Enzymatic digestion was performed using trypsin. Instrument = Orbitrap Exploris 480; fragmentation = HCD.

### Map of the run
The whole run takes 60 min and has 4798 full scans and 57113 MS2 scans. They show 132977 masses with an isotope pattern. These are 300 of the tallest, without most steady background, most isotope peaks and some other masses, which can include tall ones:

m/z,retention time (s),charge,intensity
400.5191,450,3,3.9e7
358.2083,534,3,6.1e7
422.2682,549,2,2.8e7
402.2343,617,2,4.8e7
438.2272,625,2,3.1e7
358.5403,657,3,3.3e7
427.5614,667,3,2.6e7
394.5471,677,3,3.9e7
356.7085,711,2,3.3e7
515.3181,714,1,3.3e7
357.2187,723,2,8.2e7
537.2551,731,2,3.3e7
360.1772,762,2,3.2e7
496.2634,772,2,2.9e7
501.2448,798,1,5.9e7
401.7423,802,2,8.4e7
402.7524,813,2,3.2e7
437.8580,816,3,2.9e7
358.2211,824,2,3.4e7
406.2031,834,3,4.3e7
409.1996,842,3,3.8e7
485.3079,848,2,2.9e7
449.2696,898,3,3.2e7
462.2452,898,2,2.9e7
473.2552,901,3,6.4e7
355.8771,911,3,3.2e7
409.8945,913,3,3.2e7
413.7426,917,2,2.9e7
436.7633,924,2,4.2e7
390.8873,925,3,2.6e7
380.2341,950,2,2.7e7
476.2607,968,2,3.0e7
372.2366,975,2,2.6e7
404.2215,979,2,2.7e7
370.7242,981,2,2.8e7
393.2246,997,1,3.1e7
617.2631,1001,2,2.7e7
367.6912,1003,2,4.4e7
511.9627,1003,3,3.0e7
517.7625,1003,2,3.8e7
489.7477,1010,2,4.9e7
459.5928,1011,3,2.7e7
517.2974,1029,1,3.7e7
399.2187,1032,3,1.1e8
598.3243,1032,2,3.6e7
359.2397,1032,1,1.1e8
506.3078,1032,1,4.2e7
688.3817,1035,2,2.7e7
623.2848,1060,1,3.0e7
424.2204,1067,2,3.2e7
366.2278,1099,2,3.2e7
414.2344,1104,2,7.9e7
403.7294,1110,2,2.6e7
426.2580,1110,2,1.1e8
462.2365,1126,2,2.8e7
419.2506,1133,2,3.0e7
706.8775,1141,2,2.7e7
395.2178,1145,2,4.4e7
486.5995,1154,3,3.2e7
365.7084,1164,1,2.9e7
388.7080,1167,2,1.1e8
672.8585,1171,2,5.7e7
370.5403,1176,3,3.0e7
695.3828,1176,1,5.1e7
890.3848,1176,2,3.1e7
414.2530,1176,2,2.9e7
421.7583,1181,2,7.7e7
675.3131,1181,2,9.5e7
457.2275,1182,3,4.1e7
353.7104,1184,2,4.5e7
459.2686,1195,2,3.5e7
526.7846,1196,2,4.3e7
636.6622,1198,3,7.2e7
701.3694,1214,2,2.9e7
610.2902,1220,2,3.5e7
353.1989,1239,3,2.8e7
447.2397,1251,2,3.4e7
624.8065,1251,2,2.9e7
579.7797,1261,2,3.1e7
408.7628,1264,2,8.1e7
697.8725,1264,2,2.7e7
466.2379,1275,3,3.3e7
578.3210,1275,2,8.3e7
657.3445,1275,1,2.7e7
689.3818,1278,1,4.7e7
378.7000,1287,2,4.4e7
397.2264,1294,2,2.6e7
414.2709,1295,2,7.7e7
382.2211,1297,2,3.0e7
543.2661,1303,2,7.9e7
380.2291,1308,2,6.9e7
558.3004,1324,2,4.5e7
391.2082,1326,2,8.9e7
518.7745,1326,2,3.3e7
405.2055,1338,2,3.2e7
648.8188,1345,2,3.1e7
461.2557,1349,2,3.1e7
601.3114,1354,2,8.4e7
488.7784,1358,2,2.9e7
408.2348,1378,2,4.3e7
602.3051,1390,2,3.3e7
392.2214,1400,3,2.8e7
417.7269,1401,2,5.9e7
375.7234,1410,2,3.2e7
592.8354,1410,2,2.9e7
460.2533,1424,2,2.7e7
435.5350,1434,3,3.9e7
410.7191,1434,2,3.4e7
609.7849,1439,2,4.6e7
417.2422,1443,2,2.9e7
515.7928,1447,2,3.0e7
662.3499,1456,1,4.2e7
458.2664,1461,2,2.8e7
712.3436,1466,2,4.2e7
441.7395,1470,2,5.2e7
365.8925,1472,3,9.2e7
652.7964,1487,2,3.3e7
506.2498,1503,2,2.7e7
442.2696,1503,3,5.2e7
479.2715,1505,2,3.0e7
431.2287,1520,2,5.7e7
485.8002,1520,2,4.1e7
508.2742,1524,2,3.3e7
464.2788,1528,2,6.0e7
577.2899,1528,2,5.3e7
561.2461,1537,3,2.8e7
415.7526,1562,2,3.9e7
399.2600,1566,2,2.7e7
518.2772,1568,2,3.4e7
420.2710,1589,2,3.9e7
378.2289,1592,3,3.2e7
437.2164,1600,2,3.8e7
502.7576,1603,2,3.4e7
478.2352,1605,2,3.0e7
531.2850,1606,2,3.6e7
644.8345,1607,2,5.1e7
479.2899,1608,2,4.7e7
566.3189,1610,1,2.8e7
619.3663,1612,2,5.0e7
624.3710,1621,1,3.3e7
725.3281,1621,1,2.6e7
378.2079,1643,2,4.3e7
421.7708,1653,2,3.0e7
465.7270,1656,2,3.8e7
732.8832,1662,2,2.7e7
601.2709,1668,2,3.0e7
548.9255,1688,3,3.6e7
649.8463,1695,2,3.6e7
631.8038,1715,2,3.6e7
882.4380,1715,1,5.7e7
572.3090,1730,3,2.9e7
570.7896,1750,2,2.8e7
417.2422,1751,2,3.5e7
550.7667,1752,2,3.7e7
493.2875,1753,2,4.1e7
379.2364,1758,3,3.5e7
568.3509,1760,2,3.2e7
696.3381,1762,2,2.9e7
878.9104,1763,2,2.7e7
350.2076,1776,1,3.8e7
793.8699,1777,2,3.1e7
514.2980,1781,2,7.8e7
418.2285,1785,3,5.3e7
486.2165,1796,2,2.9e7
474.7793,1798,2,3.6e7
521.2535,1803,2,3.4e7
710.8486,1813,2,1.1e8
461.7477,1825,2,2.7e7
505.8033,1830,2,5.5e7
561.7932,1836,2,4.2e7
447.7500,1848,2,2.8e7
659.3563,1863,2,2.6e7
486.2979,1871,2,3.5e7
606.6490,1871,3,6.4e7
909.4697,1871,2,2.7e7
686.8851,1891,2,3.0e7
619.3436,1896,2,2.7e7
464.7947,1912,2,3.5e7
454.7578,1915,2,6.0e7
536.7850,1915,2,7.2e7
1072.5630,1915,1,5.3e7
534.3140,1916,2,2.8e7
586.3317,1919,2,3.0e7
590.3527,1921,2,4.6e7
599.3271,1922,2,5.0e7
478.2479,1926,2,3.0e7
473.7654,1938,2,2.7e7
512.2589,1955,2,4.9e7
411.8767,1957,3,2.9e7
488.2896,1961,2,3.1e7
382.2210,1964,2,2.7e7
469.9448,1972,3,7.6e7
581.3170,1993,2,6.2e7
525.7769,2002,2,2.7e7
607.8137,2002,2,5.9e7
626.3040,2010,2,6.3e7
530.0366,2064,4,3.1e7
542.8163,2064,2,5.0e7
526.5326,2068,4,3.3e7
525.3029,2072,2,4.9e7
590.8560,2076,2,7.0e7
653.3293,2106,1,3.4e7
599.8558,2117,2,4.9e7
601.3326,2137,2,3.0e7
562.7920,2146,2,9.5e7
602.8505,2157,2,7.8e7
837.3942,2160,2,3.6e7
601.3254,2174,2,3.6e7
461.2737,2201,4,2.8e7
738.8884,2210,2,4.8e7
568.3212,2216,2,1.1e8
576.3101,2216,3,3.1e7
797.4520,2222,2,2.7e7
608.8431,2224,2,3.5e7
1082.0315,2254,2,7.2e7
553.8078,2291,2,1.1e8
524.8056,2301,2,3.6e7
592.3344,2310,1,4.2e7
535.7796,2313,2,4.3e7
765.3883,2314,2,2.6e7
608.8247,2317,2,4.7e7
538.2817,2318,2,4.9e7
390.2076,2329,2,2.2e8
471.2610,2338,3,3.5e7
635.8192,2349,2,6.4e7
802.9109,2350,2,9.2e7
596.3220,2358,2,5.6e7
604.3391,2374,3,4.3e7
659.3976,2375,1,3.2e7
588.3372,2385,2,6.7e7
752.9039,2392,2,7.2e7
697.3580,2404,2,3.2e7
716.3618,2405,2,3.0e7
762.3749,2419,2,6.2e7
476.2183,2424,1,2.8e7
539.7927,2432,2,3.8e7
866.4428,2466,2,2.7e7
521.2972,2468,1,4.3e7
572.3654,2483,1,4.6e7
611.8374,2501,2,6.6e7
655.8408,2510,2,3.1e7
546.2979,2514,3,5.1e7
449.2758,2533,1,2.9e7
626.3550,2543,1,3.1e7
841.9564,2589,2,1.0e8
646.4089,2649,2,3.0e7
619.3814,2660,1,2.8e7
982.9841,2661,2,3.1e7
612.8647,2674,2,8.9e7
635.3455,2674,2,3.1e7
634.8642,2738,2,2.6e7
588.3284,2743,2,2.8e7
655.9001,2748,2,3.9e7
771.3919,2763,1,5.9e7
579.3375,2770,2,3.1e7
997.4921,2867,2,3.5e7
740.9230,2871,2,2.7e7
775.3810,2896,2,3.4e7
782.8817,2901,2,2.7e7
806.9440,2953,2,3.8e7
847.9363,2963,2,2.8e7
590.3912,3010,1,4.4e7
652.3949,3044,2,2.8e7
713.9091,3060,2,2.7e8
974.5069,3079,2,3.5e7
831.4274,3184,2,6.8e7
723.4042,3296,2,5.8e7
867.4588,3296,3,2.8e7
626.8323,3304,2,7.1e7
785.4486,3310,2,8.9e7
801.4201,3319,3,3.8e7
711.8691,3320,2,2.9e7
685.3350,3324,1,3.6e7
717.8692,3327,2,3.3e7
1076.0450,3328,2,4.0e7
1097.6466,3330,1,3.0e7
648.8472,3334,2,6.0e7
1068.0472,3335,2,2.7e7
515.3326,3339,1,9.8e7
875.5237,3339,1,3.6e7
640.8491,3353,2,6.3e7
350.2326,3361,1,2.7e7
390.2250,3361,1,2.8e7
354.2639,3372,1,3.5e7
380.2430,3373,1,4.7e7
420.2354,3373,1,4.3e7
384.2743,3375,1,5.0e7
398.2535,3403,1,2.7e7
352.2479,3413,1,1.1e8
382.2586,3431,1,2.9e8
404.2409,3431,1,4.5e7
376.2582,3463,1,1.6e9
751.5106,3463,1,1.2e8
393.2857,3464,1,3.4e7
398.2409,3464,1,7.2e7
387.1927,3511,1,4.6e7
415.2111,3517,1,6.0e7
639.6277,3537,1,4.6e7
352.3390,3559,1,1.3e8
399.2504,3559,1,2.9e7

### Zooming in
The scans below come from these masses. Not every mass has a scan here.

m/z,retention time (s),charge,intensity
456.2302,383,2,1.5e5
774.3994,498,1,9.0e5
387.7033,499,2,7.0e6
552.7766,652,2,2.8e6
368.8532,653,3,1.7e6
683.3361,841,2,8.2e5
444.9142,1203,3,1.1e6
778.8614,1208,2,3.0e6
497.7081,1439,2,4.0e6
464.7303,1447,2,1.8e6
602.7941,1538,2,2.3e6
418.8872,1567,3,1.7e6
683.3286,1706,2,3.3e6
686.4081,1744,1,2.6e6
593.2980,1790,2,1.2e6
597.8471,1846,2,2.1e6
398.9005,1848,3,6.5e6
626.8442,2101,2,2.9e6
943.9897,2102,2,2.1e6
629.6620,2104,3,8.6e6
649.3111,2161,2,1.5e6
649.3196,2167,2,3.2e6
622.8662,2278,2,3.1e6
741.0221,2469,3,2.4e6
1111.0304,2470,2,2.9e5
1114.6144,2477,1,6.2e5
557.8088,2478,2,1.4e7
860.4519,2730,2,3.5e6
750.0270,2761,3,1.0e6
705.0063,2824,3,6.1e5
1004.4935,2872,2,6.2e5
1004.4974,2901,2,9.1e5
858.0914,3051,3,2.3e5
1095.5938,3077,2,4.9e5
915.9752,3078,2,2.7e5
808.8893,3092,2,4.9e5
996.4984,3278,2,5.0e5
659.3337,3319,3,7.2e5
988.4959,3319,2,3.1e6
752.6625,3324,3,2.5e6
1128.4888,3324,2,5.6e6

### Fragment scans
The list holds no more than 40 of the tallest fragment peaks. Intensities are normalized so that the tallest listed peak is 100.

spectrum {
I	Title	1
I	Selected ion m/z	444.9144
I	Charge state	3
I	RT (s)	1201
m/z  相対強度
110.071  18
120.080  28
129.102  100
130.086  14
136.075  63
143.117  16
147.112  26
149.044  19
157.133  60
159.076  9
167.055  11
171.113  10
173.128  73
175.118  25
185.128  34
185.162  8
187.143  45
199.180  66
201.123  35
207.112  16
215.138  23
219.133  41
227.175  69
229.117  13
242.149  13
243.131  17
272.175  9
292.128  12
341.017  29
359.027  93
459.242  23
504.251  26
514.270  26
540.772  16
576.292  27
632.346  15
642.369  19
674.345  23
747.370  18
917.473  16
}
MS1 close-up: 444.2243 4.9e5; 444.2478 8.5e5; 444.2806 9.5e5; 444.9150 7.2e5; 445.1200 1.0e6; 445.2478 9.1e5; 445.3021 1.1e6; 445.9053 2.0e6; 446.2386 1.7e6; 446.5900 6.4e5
Putative peptide: TVEVYVKGPGAGR - 0.70
Fragment ions:
Imm-Y: 136.075
a2: 173.128
y1: 175.118
b2: 201.123
y6: 514.270
y7: 642.369

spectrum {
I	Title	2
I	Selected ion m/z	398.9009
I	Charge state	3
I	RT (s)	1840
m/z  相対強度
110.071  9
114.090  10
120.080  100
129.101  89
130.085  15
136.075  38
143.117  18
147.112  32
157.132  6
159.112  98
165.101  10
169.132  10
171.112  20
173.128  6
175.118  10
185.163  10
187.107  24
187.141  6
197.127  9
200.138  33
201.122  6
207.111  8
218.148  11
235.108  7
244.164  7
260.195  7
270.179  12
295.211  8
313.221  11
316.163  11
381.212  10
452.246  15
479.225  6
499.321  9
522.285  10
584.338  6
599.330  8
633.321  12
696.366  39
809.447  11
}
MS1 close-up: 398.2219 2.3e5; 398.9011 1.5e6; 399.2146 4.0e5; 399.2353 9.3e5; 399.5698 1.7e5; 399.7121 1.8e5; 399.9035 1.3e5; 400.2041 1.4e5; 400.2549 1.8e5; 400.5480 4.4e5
Putative peptide: SVAKLPFAYAK - 0.99
Fragment ions:
Imm-F: 120.080
y1-H2O: 129.101
y1-NH3: 130.085
Imm-Y: 136.075
int. VA-CO: 143.117
y1: 147.112
a2: 159.112
int. VA: 171.112
b2: 187.107
y2-H2O: 200.138
y2-NH3: 201.122
int. AY-CO: 207.111
y2: 218.148
int. AY: 235.108
int. AKL: 313.221
int. PFA: 316.163
y3: 381.212
y4: 452.246
int. PFAY: 479.225
b5: 499.321
y6: 696.366
y7: 809.447

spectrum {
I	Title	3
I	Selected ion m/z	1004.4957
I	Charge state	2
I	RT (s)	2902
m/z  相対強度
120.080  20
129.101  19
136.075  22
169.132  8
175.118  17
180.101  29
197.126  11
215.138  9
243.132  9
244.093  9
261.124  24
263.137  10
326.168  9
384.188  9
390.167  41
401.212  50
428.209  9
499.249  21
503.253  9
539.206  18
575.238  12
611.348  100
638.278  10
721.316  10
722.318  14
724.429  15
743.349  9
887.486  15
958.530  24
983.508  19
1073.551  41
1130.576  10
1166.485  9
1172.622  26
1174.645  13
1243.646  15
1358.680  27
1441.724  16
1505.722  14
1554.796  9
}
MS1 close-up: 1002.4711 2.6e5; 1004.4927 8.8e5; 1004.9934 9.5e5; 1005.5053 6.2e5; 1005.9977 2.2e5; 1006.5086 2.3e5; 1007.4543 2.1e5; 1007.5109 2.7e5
Putative peptide: IM[Oxidation]ELM[Oxidation]DAVDAYIPIPER - 0.99
Fragment ions:
Imm-Y: 136.075
y1: 175.118
b2-CH4SO: 197.126
int. EL-CO: 215.138
int. EL: 243.132
b2: 261.124
b3-CH4SO: 326.168
y3-NH3: 384.188
b3: 390.167
y3: 401.212
b4: 503.253
y5: 611.348
y6: 724.429
y7: 887.486
y8: 958.530
y9: 1073.551
y10: 1172.622
y11: 1243.646
y12: 1358.680
y13-CH4SO: 1441.724
y13: 1505.722
y14-CH4SO: 1554.796

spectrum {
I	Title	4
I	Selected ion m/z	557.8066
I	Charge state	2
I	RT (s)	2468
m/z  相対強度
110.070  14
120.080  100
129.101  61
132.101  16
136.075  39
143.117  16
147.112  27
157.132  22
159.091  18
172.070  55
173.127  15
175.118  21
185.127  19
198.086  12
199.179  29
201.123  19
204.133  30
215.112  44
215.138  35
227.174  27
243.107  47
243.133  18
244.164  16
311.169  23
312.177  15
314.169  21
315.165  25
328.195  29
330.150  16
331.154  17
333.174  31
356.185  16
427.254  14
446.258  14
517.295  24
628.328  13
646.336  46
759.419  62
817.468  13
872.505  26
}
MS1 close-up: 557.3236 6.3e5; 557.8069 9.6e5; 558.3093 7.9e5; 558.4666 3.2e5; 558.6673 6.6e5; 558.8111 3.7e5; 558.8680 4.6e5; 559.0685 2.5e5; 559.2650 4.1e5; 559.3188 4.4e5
Putative peptide: GGGALLEAIEGK - 0.99
Fragment ions:
y1-H2O: 129.101
y1: 147.112
b3: 172.070
y2: 204.133
a4: 215.112
b4: 243.107
int. LEA: 314.169
y3-H2O: 315.165
y3: 333.174
int. ALLE: 427.254
y4: 446.258
y5: 517.295
y6-H2O: 628.328
y6: 646.336
y7: 759.419
y8: 872.505

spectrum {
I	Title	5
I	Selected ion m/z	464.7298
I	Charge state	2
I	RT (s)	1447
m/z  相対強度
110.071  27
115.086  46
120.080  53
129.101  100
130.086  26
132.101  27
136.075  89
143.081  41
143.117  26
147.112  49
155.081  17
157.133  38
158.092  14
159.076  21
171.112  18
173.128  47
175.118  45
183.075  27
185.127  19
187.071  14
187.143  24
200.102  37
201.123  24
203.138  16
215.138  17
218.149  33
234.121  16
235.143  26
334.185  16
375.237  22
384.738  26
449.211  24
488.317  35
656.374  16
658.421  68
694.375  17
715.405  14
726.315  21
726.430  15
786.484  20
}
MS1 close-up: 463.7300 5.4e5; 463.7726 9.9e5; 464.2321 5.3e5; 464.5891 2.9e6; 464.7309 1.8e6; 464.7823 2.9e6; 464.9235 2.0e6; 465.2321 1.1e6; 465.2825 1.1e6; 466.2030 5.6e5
Putative peptide: no reliable match

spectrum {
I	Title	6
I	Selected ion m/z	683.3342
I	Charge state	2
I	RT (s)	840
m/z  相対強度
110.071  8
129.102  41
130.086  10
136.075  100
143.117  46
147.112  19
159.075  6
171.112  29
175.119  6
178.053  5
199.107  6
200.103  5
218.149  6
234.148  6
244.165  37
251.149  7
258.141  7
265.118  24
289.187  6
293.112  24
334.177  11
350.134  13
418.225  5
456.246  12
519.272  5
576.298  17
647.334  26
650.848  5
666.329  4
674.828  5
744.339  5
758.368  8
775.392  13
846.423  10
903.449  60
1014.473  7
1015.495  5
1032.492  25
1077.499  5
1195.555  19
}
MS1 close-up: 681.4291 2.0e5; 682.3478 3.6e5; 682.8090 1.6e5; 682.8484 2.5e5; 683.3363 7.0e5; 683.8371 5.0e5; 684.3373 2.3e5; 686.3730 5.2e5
Putative peptide: AVYEGAQAGTEAAK - 0.99
Fragment ions:
y1-H2O: 129.102
y1-NH3: 130.086
Imm-Y: 136.075
a2: 143.117
y1: 147.112
int. GT: 159.075
b2: 171.112
int. AQ: 200.103
y2: 218.149
int. YE-CO: 265.118
y3: 289.187
int. YE: 293.112
b3: 334.177
int. YEG: 350.134
y4: 418.225
y5: 519.272
y6: 576.298
y7: 647.334
p-NH3^2: 674.828
y8-NH3: 758.368
y8: 775.392
y9: 846.423
y10: 903.449
y11-H2O: 1014.473
y11: 1032.492
y12: 1195.555

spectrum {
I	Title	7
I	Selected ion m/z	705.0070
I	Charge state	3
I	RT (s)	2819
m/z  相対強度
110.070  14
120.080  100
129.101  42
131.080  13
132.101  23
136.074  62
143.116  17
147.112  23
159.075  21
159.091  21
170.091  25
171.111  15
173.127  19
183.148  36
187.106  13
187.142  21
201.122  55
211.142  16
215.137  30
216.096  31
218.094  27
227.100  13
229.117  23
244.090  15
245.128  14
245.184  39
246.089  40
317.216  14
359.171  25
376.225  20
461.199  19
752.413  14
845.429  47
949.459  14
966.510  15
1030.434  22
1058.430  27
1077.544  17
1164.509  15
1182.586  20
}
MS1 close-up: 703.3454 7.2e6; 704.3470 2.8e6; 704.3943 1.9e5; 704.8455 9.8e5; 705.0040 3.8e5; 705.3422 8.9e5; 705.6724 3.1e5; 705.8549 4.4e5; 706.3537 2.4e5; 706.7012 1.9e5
Putative peptide: SQTAFSEDGLPIGAGLDDLGK with a sodium ion in place of a proton (+21.982 Da); the site is not settled - 0.40
Fragment ions:
Imm-F: 120.080
y1-H2O: 129.101
y1: 147.112
y2-NH3: 187.106
b2: 216.096
y3: 317.216
y9: 845.429
y19^2: 949.459
a10: 1030.434
b10: 1058.430

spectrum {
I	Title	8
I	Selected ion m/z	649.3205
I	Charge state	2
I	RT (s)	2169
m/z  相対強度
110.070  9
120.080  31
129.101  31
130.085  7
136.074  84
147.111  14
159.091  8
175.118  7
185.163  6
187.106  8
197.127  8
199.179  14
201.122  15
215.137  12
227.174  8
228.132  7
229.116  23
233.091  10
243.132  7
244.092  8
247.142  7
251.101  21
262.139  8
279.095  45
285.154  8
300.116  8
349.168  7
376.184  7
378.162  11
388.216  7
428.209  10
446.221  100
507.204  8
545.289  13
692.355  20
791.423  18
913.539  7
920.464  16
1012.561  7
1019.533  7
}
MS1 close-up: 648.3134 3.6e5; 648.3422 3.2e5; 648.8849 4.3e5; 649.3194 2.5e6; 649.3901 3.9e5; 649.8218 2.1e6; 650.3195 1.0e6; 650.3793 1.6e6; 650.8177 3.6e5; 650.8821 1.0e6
Putative peptide: YDVEVFVPSDK - 0.99
Fragment ions:
Imm-F: 120.080
y1-H2O: 129.101
y1-NH3: 130.085
Imm-Y: 136.074
y1: 147.111
int. VP: 197.127
int. VE-CO: 201.122
int. VE: 229.116
int. VF: 247.142
a2: 251.101
y2: 262.139
b2: 279.095
int. PSD: 300.116
y3: 349.168
int. EVF: 376.184
b3: 378.162
y4-H2O: 428.209
y4: 446.221
b4: 507.204
y5: 545.289
y6: 692.355
y7: 791.423
y8: 920.464
y9: 1019.533

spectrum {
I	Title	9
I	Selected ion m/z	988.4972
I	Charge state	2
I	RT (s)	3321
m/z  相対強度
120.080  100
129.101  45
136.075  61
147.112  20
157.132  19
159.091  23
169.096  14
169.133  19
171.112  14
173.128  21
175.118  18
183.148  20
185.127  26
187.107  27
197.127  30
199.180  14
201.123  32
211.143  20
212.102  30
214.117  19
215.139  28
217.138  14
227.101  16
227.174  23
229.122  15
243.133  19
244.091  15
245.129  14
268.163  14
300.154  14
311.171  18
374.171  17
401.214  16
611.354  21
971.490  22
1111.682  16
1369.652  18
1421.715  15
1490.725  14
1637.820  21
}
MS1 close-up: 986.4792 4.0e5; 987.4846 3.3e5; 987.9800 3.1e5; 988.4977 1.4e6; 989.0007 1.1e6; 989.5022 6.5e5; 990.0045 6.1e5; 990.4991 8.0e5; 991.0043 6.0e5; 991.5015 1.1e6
Compared with scan 3, the neutral mass is about 32.00 Da lighter. Shared peaks include scan 3's y1, y3 and y5.
Putative peptide: IMELMDAVDAYIPIPER - 0.90
Fragment ions:
Imm-Y: 136.075
y1: 175.118
a2: 217.138
b2: 245.129
b3: 374.171
y3: 401.214
y5: 611.354

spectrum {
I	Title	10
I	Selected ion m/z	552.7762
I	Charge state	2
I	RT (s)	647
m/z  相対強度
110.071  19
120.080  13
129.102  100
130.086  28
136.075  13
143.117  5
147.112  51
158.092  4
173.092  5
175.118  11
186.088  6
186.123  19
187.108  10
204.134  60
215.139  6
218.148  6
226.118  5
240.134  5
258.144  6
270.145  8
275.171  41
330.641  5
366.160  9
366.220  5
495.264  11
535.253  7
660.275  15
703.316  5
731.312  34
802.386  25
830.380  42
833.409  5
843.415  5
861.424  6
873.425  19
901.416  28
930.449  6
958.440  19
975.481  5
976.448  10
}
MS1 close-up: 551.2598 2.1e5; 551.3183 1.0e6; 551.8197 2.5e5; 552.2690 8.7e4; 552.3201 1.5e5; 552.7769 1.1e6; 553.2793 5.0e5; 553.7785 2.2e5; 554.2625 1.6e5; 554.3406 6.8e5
Putative peptide: DRVC[Carbamidomethyl]EAVAGK - 0.99
Fragment ions:
y1-H2O: 129.102
y1-NH3: 130.086
y1: 147.112
y2-H2O: 186.123
y2-NH3: 187.108
y2: 204.134
y3-NH3: 258.144
y3: 275.171
b5^2: 330.641
b6^2: 366.160
y9^2: 495.264
b5: 660.275
a6: 703.316
b6: 731.312
a7: 802.386
b7: 830.380
y8: 833.409
a8: 873.425
b8: 901.416
a9: 930.449
b9: 958.440

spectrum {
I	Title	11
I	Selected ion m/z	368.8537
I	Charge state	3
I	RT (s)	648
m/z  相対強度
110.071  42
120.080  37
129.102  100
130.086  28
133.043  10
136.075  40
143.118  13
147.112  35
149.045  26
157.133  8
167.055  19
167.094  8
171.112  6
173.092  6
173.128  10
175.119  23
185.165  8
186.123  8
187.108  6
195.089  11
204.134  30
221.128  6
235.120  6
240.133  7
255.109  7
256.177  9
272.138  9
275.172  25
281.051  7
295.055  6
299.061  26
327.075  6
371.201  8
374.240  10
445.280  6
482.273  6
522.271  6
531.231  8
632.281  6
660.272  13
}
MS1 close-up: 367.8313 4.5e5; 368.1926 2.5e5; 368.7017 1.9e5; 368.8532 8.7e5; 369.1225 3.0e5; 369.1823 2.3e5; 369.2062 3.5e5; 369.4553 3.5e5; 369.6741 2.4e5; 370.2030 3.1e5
The same neutral mass as scan 10, at another charge and at about the same time. Shared peaks include that scan's b5, y1, y2 and y3.
Putative peptide: DRVC[Carbamidomethyl]EAVAGK - 0.99
Fragment ions:
y1-H2O: 129.102
y1-NH3: 130.086
Imm-C(cam): 133.043
y1: 147.112
y2-H2O: 186.123
y2-NH3: 187.108
y2: 204.134
b2-NH3: 255.109
b2: 272.138
y3: 275.172
b3: 371.201
y4: 374.240
y5: 445.280
b4: 531.231
a5: 632.281
b5: 660.272

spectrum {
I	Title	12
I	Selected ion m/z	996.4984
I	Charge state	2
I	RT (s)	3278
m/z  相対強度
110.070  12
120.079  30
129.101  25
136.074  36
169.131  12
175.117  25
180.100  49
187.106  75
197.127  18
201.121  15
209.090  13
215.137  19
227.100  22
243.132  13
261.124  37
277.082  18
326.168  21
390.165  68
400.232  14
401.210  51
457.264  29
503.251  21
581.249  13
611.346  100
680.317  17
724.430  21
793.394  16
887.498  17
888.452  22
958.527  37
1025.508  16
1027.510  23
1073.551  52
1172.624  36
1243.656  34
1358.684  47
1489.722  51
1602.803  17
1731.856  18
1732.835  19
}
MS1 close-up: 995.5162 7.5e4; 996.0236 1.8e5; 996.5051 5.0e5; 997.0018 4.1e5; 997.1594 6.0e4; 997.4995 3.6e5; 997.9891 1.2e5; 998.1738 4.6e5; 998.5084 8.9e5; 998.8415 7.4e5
Compared with scan 3, this peptide measures about 15.99 Da lighter. Shared peaks include that scan's y5, y6, y7, y8, y9, y10, y11 and y12. Shifted by that mass: scan 3's y13 to 1489.722.
Putative peptide: IM[Oxidation]ELMDAVDAYIPIPER - 0.99
Fragment ions:
Imm-Y: 136.074
y1: 175.117
b2-CH4SO: 197.127
int. PE-H2O: 209.090
int. EL-CO: 215.137
int. PE: 227.100
int. EL: 243.132
b2: 261.124
int. M[Oxidation]E: 277.082
b3-CH4SO: 326.168
b3: 390.165
y3: 401.210
b4: 503.251
y5: 611.346
y6: 724.430
y14-NH3^2: 793.394
y7: 887.498
y8: 958.527
y9: 1073.551
y10: 1172.624
y11: 1243.656
y12: 1358.684
y13: 1489.722
y14: 1602.803
y15: 1731.856

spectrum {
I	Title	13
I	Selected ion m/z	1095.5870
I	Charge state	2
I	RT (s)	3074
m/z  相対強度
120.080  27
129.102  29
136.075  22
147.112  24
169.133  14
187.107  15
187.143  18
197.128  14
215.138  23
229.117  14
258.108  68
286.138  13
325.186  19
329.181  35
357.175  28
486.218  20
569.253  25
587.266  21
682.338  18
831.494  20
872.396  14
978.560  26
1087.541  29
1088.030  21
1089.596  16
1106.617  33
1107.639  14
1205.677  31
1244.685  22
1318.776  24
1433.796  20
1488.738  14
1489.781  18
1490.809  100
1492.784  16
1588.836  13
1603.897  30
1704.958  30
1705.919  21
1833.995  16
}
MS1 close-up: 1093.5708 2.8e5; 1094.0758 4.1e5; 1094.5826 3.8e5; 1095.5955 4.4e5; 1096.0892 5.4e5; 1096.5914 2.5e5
Putative peptide: AADVETLGDLVQFNKTDLLK - 0.99
Fragment ions:
Imm-F: 120.080
y1-H2O: 129.102
y1: 147.112
int. TL-CO: 187.143
int. TL-H2O: 197.128
int. TL: 215.138
int. VE: 229.117
b3: 258.108
int. ADV: 286.138
a4: 329.181
b4: 357.175
b5: 486.218
b6-H2O: 569.253
b6: 587.266
b7-H2O: 682.338
y7: 831.494
b9: 872.396
y8: 978.560
y9-NH3: 1089.596
y9: 1106.617
y10: 1205.677
y11: 1318.776
y12: 1433.796
y13: 1490.809
y14: 1603.897
y15: 1704.958
y16: 1833.995

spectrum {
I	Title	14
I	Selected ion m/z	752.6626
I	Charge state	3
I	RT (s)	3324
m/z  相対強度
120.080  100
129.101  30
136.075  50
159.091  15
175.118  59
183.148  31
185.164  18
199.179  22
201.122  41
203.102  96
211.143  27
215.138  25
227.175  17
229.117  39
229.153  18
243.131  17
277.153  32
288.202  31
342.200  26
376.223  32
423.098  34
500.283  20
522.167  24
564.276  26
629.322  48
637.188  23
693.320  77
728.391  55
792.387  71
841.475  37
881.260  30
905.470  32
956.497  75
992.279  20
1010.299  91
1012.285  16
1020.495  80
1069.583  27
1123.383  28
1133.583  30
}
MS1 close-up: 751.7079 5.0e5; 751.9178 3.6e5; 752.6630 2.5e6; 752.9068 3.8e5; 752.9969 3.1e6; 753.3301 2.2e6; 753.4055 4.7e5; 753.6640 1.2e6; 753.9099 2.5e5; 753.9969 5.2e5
Putative peptide: C[Carbamidomethyl]DM[Oxidation]VDDEELLDLVEM[Oxidation]EIR - 0.99
Fragment ions:
y1: 175.118
int. LL-CO: 199.179
int. LD-CO: 201.122
int. EL-CO: 215.138
int. LL: 227.175
int. LD: 229.117
int. EL: 243.131
y2: 288.202
int. LLD: 342.200
b3: 423.098
y4-CH4SO: 500.283
b4: 522.167
y4: 564.276
y5-CH4SO: 629.322
b5: 637.188
y5: 693.320
y6-CH4SO: 728.391
y6: 792.387
y7-CH4SO: 841.475
b7: 881.260
y7: 905.470
y8-CH4SO: 956.497
b8: 1010.299
y8: 1020.495
y9-CH4SO: 1069.583
b9: 1123.383
y9: 1133.583

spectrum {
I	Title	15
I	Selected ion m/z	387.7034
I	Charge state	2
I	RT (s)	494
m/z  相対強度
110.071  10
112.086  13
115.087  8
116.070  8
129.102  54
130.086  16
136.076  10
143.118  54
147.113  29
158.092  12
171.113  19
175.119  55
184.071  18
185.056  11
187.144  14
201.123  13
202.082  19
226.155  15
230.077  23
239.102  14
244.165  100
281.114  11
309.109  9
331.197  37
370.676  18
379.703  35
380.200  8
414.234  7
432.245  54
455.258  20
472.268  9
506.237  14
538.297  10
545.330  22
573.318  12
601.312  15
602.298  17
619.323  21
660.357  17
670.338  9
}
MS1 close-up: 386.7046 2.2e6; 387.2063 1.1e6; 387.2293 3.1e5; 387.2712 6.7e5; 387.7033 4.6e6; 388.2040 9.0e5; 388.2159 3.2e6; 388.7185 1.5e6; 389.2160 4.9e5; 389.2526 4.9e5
Putative peptide: NDLTSPK - 0.99
Fragment ions:
y1-H2O: 129.102
y1-NH3: 130.086
y1: 147.113
a2: 202.082
y2-H2O: 226.155
b2: 230.077
y2: 244.165
y3: 331.197
y4-H2O: 414.234
y4: 432.245
y5: 545.330
y6: 660.357

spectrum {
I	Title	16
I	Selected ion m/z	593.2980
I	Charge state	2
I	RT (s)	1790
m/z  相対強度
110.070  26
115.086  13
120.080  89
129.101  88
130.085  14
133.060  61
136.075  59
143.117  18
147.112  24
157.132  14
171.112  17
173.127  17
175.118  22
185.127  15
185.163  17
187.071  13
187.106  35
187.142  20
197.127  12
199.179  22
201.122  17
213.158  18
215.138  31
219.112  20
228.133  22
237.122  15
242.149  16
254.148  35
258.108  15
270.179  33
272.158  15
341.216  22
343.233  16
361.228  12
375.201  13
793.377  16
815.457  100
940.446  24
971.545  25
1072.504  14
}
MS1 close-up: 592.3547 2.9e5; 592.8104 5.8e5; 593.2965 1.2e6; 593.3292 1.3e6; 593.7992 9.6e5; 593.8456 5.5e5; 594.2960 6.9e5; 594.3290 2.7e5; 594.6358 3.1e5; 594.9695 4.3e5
Putative peptide: LLNEHGEFLN - 0.98
Fragment ions:
Imm-H: 110.070
Imm-F: 120.080
y1: 133.060
a2: 199.179
y2-H2O: 228.133
b3: 341.216
y3-H2O: 375.201
b7: 793.377
b8: 940.446
y9: 1072.504

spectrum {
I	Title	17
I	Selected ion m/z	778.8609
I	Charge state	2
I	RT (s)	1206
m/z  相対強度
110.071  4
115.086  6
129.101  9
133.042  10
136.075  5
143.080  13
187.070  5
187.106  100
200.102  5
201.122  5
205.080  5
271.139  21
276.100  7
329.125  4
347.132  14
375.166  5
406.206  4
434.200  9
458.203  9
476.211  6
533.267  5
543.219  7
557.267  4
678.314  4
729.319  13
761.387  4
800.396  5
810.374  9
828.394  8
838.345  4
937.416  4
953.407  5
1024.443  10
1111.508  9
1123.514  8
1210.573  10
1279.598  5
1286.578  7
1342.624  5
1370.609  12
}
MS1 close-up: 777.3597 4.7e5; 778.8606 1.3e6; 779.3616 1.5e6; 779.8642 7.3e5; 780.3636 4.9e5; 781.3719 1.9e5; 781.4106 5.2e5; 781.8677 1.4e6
Putative peptide: AAQYVASHPGEVC[Carbamidomethyl]PA - 0.99
Fragment ions:
Imm-H: 110.071
a2: 115.086
Imm-C(cam): 133.042
Imm-Y: 136.075
b2: 143.080
int. GE: 187.070
y2: 187.106
int. AQ: 200.102
b3: 271.139
y3-H2O: 329.125
y3: 347.132
a4: 406.206
b4: 434.200
b5: 533.267
int. PGEVC[Carbamidomethyl]: 543.219
y7: 729.319
a8: 800.396
b8: 828.394
y9: 953.407
y10: 1024.443
b11: 1111.508
y11: 1123.514
b12: 1210.573
y12: 1286.578
b13: 1370.609

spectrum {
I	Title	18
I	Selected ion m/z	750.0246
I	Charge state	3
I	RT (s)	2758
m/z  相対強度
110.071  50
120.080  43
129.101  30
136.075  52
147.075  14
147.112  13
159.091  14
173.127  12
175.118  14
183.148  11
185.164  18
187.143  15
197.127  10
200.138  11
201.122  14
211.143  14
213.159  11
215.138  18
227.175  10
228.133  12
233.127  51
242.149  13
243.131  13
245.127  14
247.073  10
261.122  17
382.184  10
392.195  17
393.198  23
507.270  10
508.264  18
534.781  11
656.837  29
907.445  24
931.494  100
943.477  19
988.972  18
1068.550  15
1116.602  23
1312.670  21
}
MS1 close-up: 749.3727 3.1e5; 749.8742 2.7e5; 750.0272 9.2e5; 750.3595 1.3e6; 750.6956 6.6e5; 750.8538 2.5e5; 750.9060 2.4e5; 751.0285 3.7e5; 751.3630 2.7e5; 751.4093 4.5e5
Putative peptide: SSPYGTVEDPFHPAELAFGAR - 0.90
Fragment ions:
Imm-H: 110.071
Imm-F: 120.080
Imm-Y: 136.075
a2: 147.075
int. TV-CO: 173.127
y1: 175.118
int. TV: 201.122
int. EL-CO: 215.138
int. PY-CO: 233.127
int. EL: 243.131
int. PF: 245.127
int. PY: 261.122
int. PFH: 382.184
y10^2: 534.781
y12^2: 656.837
y17^2: 907.445
y9: 931.494
y18^2: 988.972
y10: 1068.550
y12: 1312.670

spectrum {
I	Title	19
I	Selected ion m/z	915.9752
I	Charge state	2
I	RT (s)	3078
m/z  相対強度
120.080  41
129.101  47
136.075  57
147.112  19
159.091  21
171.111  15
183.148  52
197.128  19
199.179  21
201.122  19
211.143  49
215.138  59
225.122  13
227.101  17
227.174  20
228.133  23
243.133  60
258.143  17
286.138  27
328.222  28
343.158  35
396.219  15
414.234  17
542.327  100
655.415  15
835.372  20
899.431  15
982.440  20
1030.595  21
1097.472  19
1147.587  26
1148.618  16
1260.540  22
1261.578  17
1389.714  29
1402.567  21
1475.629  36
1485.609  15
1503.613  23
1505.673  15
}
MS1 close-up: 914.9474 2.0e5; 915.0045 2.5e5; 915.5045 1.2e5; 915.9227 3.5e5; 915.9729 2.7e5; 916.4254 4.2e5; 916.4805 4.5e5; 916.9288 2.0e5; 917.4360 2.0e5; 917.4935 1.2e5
Putative peptide: GDLGVEIDFTELPGIQK - 0.90
Fragment ions:
Imm-F: 120.080
y1-H2O: 129.101
y1: 147.112
a3: 258.143
b3: 286.138
b4: 343.158
int. PGIQ: 396.219
y5: 542.327
y6: 655.415
y10: 1147.587
y12: 1389.714

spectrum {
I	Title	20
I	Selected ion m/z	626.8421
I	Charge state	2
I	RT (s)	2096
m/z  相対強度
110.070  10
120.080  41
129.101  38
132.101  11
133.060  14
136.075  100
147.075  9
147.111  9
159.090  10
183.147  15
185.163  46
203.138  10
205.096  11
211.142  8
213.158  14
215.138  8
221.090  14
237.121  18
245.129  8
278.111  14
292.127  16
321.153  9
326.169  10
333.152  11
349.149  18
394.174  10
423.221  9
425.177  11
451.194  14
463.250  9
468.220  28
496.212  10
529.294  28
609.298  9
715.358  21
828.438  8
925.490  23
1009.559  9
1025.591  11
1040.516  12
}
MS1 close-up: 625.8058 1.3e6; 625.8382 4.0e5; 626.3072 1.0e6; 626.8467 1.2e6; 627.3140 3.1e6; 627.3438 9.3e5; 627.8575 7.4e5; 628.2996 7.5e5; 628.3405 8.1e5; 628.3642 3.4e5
Putative peptide: VIDPLGEPLDGK - 0.98
Fragment ions:
y1-H2O: 129.101
y1: 147.111
a2: 185.163
b2: 213.158
int. IDP: 326.169
y9^2: 463.250
y5: 529.294
y7: 715.358
y8: 828.438
y9: 925.490
y10: 1040.516

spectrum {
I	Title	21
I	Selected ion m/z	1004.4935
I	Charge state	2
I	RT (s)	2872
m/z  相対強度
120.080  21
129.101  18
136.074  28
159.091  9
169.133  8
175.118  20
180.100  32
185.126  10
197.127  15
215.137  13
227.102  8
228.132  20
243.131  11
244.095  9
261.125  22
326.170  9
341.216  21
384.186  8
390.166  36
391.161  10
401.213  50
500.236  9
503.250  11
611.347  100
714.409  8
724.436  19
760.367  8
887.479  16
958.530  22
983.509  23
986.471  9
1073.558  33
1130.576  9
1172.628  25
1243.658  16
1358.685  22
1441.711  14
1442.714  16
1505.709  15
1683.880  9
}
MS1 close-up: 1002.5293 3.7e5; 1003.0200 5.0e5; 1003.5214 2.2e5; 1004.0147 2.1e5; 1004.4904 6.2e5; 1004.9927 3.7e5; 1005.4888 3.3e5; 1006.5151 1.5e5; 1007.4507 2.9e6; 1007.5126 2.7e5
The same precursor as scan 3. The peaks in common include scan 3's y5, y6, y8, y9, y10, y11, y12 and y13.
Putative peptide: IM[Oxidation]ELM[Oxidation]DAVDAYIPIPER - 0.99
Fragment ions:
Imm-Y: 136.074
y1: 175.118
b2-CH4SO: 197.127
int. EL-CO: 215.137
int. PE: 227.102
int. EL: 243.131
b2: 261.125
b3-CH4SO: 326.170
y3-NH3: 384.186
b3: 390.166
y3: 401.213
b4: 503.250
y5: 611.347
y6: 724.436
y8: 958.530
y9: 1073.558
y10: 1172.628
y11: 1243.658
y12: 1358.685
y13: 1505.709

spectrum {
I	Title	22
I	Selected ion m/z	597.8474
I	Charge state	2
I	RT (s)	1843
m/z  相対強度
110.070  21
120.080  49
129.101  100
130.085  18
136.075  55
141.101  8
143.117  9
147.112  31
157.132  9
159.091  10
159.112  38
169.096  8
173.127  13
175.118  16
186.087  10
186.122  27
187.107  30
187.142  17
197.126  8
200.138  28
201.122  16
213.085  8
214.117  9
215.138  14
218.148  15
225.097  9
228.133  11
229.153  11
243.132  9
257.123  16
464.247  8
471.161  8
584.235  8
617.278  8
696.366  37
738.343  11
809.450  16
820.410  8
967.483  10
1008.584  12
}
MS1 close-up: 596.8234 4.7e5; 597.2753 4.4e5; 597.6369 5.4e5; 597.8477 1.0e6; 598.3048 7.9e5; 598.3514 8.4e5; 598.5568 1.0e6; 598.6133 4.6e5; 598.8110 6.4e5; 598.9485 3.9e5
The same neutral mass as scan 2, at another charge and at about the same time. The peaks in common include scan 2's b2, y1, y2, y6 and y7.
Putative peptide: SVAKLPFAYAK - 0.99
Fragment ions:
Imm-F: 120.080
y1-H2O: 129.101
y1-NH3: 130.085
Imm-Y: 136.075
y1: 147.112
a2: 159.112
b2-H2O: 169.096
b2: 187.107
y2-H2O: 200.138
y2-NH3: 201.122
y2: 218.148
y6: 696.366
y7: 809.450
y9: 1008.584

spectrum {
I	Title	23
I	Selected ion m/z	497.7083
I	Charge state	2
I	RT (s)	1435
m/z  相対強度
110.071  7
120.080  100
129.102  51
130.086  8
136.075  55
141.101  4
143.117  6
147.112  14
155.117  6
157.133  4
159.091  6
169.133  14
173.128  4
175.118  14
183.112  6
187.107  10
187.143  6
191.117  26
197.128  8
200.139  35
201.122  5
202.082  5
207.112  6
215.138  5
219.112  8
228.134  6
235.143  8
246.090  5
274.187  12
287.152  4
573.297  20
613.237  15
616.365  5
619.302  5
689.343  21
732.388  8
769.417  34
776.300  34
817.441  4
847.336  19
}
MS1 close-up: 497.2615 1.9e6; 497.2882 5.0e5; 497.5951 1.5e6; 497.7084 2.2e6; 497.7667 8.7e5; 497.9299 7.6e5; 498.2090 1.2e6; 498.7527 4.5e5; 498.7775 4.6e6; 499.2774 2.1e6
Putative peptide: FAYDC[Carbamidomethyl]YR - 0.90
Fragment ions:
Imm-F: 120.080
Imm-Y: 136.075
y1: 175.118
a2: 191.117
b2: 219.112
y4: 613.237
y5: 776.300
y6: 847.336

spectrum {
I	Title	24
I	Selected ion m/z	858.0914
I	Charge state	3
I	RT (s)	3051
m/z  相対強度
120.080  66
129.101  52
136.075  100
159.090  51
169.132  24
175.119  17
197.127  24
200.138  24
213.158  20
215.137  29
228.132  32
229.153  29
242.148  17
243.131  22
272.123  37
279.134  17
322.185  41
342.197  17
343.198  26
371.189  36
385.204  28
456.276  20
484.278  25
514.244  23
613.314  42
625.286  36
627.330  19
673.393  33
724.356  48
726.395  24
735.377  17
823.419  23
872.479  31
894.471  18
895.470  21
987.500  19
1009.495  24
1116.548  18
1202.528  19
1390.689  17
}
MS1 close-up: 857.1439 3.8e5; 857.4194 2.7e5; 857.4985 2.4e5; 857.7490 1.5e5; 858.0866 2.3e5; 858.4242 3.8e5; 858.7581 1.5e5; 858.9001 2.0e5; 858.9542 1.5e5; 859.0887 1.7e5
Putative peptide: EASEGELKGVLGYTEDAVVSTDFR - 0.90
Fragment ions:
Imm-F: 120.080
Imm-Y: 136.075
y1: 175.119
y2: 322.185
int. DAVV: 385.204
y5: 625.286
y6: 724.356
y7: 823.419
y8: 894.471
y8+i: 895.470
y9: 1009.495

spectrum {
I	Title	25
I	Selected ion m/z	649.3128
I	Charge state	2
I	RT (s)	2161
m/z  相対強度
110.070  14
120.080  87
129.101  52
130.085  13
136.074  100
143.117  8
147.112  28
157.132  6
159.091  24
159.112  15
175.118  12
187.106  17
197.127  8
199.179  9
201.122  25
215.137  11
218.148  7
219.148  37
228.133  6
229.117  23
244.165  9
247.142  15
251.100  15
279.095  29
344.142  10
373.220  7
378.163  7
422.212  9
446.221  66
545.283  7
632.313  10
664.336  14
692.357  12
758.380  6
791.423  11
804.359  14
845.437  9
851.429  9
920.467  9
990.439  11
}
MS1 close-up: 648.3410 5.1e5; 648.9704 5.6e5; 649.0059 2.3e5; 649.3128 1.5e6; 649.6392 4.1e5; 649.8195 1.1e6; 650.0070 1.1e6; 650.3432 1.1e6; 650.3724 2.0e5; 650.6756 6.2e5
Same precursor as scan 8 and at about the same time. Recurring here: that scan's b2, b3, y1, y4, y5, y6, y7 and y8.
Putative peptide: YDVEVFVPSDK - 0.90
Fragment ions:
Imm-F: 120.080
y1-H2O: 129.101
y1-NH3: 130.085
Imm-Y: 136.074
y1: 147.112
int. VP: 197.127
int. VE-CO: 201.122
int. VF-CO: 219.148
int. VE: 229.117
int. VF: 247.142
a2: 251.100
b2: 279.095
int. DVE: 344.142
b3: 378.163
y4: 446.221
y5: 545.283
y6: 692.357
y7: 791.423
y8: 920.467

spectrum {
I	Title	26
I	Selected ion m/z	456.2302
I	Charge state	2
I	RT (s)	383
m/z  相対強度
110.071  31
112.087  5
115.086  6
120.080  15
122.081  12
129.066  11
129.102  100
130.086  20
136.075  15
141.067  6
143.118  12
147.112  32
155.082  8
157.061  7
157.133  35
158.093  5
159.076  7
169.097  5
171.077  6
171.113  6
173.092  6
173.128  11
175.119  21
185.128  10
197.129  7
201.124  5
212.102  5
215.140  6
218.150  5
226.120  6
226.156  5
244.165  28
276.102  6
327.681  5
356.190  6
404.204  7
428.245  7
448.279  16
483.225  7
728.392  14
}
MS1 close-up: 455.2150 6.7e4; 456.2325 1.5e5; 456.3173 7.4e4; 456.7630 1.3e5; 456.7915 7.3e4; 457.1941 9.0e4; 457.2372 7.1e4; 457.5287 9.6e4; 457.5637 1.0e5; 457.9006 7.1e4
Putative peptide: GAEHLDAAK - 0.99
Fragment ions:
Imm-H: 110.071
b2: 129.066
y1-H2O: 129.102
y1-NH3: 130.086
y1: 147.112
y2-NH3: 201.124
y2: 218.150
y6^2: 327.681

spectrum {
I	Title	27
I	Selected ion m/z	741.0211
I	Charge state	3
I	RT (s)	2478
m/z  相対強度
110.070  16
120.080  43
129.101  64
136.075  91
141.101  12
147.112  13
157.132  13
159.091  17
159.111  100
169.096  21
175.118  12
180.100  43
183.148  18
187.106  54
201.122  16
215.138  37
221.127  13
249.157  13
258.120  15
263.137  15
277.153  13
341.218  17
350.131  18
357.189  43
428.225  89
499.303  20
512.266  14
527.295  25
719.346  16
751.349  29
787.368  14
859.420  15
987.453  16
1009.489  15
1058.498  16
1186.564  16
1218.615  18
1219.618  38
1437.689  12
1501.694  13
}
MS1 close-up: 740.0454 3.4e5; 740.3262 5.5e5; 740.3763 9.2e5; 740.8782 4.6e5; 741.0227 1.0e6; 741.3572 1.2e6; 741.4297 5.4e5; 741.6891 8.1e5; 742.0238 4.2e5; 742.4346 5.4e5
Putative peptide: SVADYLAPAM[Oxidation]GAAQWQNFHK - 0.85
Fragment ions:
Imm-H: 110.070
Imm-F: 120.080
y1-H2O: 129.101
Imm-Y: 136.075
y1: 147.112
Imm-W: 159.091
a2: 159.111
b2-H2O: 169.096
b2: 187.106
int. YL-CO: 249.157
int. YL: 277.153
int. ADY: 350.131
y13-CH4SO^2: 719.346
y13^2: 751.349
y6: 859.420
y8: 1058.498
y10: 1186.564
y13-CH4SO: 1437.689
y13: 1501.694

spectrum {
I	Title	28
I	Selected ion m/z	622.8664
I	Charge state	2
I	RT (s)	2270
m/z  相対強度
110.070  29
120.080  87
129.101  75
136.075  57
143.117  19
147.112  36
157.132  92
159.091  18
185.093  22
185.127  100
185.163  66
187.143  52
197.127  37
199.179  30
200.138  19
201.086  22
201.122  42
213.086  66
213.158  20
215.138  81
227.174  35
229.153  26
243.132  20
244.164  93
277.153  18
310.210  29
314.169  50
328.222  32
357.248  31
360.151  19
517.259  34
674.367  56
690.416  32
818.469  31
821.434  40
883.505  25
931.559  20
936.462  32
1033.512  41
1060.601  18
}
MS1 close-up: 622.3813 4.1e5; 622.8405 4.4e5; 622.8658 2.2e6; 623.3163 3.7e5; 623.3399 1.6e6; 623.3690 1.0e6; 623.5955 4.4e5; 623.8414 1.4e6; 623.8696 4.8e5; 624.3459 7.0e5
Putative peptide: LAELQYAVLPK - 0.99
Fragment ions:
y1-H2O: 129.101
Imm-Y: 136.075
y1: 147.112
a2: 157.132
b2: 185.127
y2: 244.164
int. VLP: 310.210
b3: 314.169
y3: 357.248
y6: 690.416
y7: 818.469
y8: 931.559
y9: 1060.601

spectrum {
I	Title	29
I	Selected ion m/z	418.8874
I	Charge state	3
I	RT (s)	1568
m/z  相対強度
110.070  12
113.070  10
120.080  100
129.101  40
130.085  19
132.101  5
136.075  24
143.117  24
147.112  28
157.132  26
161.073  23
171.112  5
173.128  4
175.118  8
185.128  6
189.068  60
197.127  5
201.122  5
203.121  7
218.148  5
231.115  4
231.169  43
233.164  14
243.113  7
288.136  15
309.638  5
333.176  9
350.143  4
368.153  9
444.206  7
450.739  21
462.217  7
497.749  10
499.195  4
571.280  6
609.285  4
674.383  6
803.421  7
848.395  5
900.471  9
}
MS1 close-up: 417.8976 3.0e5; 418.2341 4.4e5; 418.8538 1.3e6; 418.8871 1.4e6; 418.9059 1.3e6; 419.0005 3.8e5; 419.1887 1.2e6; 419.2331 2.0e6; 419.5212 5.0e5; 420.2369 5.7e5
Putative peptide: no confident match

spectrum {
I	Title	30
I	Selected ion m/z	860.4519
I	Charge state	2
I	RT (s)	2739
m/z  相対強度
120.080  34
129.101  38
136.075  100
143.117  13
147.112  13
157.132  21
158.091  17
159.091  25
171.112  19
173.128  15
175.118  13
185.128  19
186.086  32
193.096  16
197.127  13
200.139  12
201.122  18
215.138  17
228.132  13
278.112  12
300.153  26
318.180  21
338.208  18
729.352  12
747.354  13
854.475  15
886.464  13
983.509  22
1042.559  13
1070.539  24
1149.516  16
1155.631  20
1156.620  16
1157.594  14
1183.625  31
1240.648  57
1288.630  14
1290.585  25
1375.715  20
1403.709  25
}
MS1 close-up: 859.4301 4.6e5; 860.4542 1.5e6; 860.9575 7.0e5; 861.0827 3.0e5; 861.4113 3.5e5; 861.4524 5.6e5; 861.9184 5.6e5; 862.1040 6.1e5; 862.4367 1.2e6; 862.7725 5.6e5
Putative peptide: LADIGRVEESLGYNAI - 0.99
Fragment ions:
Imm-Y: 136.075
a2: 157.132
b2: 185.128
b3: 300.153
b8: 854.475
b9: 983.509
b10: 1070.539
a11: 1155.631
b11: 1183.625
b12: 1240.648
a13: 1375.715
b13: 1403.709

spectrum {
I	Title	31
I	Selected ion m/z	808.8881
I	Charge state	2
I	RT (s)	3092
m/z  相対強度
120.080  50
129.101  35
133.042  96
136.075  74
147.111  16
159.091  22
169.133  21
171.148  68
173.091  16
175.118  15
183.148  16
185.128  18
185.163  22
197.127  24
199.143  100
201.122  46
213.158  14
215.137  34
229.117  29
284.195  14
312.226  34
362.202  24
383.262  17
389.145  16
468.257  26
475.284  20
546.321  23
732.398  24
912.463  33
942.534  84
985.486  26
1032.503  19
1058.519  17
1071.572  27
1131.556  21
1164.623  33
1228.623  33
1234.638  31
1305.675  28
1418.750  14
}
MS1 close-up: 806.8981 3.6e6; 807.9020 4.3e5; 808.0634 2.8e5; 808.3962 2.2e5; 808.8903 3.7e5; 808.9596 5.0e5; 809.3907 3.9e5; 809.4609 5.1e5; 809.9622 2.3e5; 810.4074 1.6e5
Putative peptide: DLC[Carbamidomethyl]PVDYLAYM[Oxidation]LK - 0.80
Fragment ions:
y1-H2O: 129.101
Imm-C(cam): 133.042
Imm-Y: 136.075
y1: 147.111
a2: 201.122
b2: 229.117
b3: 389.145
y8: 1032.503
y9: 1131.556
y10-CH4SO: 1164.623
y10: 1228.623

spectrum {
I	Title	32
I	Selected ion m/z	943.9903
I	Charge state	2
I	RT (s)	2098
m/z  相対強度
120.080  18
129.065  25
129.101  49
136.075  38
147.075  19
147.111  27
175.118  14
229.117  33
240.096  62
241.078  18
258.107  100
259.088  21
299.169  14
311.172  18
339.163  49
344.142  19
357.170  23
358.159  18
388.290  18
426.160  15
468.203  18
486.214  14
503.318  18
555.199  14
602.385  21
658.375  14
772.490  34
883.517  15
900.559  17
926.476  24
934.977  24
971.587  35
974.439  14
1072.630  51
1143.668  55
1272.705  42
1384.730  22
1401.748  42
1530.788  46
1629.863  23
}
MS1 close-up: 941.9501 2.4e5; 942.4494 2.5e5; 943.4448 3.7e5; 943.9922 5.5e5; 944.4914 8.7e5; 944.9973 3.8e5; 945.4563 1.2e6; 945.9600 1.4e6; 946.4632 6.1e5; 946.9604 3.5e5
Putative peptide: EQVEEEATAQGIVDKIK - 0.99
Fragment ions:
y1-H2O: 129.101
y1: 147.111
int. VE: 229.117
b2-H2O: 240.096
b2-NH3: 241.078
b2: 258.107
int. QGI: 299.169
b3-H2O: 339.163
b3: 357.170
int. VEE: 358.159
y3: 388.290
b4-H2O: 468.203
b4: 486.214
y4: 503.318
y5: 602.385
y7: 772.490
y8-NH3: 883.517
y8: 900.559
p-H2O^2: 934.977
y9: 971.587
y10: 1072.630
y11: 1143.668
y12: 1272.705
y13-NH3: 1384.730
y13: 1401.748
y14: 1530.788
y15: 1629.863

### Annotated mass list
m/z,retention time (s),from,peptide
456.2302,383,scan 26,GAEHLDAAK
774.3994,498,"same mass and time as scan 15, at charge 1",NDLTSPK
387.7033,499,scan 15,NDLTSPK
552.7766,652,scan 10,DRVC[Carbamidomethyl]EAVAGK
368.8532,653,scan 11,DRVC[Carbamidomethyl]EAVAGK
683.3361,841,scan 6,AVYEGAQAGTEAAK
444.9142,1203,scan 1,TVEVYVKGPGAGR (uncertain)
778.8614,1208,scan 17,AAQYVASHPGEVC[Carbamidomethyl]PA
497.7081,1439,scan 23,FAYDC[Carbamidomethyl]YR
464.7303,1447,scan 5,unassigned
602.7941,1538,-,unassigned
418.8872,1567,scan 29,unassigned
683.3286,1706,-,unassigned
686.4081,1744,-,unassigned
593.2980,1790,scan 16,LLNEHGEFLN
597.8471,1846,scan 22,SVAKLPFAYAK
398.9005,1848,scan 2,SVAKLPFAYAK
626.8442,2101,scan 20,VIDPLGEPLDGK
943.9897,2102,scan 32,EQVEEEATAQGIVDKIK
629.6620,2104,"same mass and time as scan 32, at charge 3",EQVEEEATAQGIVDKIK
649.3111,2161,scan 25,YDVEVFVPSDK
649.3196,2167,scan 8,YDVEVFVPSDK
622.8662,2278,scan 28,LAELQYAVLPK
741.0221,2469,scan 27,SVADYLAPAM[Oxidation]GAAQWQNFHK
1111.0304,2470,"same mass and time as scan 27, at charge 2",SVADYLAPAM[Oxidation]GAAQWQNFHK
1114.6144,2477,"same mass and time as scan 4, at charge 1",GGGALLEAIEGK
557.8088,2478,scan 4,GGGALLEAIEGK
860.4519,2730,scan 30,LADIGRVEESLGYNAI
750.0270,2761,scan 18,SSPYGTVEDPFHPAELAFGAR
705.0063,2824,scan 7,SQTAFSEDGLPIGAGLDDLGK with a sodium ion in place of a proton (+21.982 Da); the site is not settled (only a guess)
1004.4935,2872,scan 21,IM[Oxidation]ELM[Oxidation]DAVDAYIPIPER
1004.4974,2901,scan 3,IM[Oxidation]ELM[Oxidation]DAVDAYIPIPER
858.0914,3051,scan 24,EASEGELKGVLGYTEDAVVSTDFR
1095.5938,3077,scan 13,AADVETLGDLVQFNKTDLLK
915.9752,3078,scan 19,GDLGVEIDFTELPGIQK
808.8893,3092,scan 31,DLC[Carbamidomethyl]PVDYLAYM[Oxidation]LK (uncertain)
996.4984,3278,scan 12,IM[Oxidation]ELMDAVDAYIPIPER
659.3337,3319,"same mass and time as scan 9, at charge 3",IMELMDAVDAYIPIPER
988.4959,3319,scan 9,IMELMDAVDAYIPIPER
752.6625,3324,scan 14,C[Carbamidomethyl]DM[Oxidation]VDDEELLDLVEM[Oxidation]EIR
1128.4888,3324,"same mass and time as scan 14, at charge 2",C[Carbamidomethyl]DM[Oxidation]VDDEELLDLVEM[Oxidation]EIR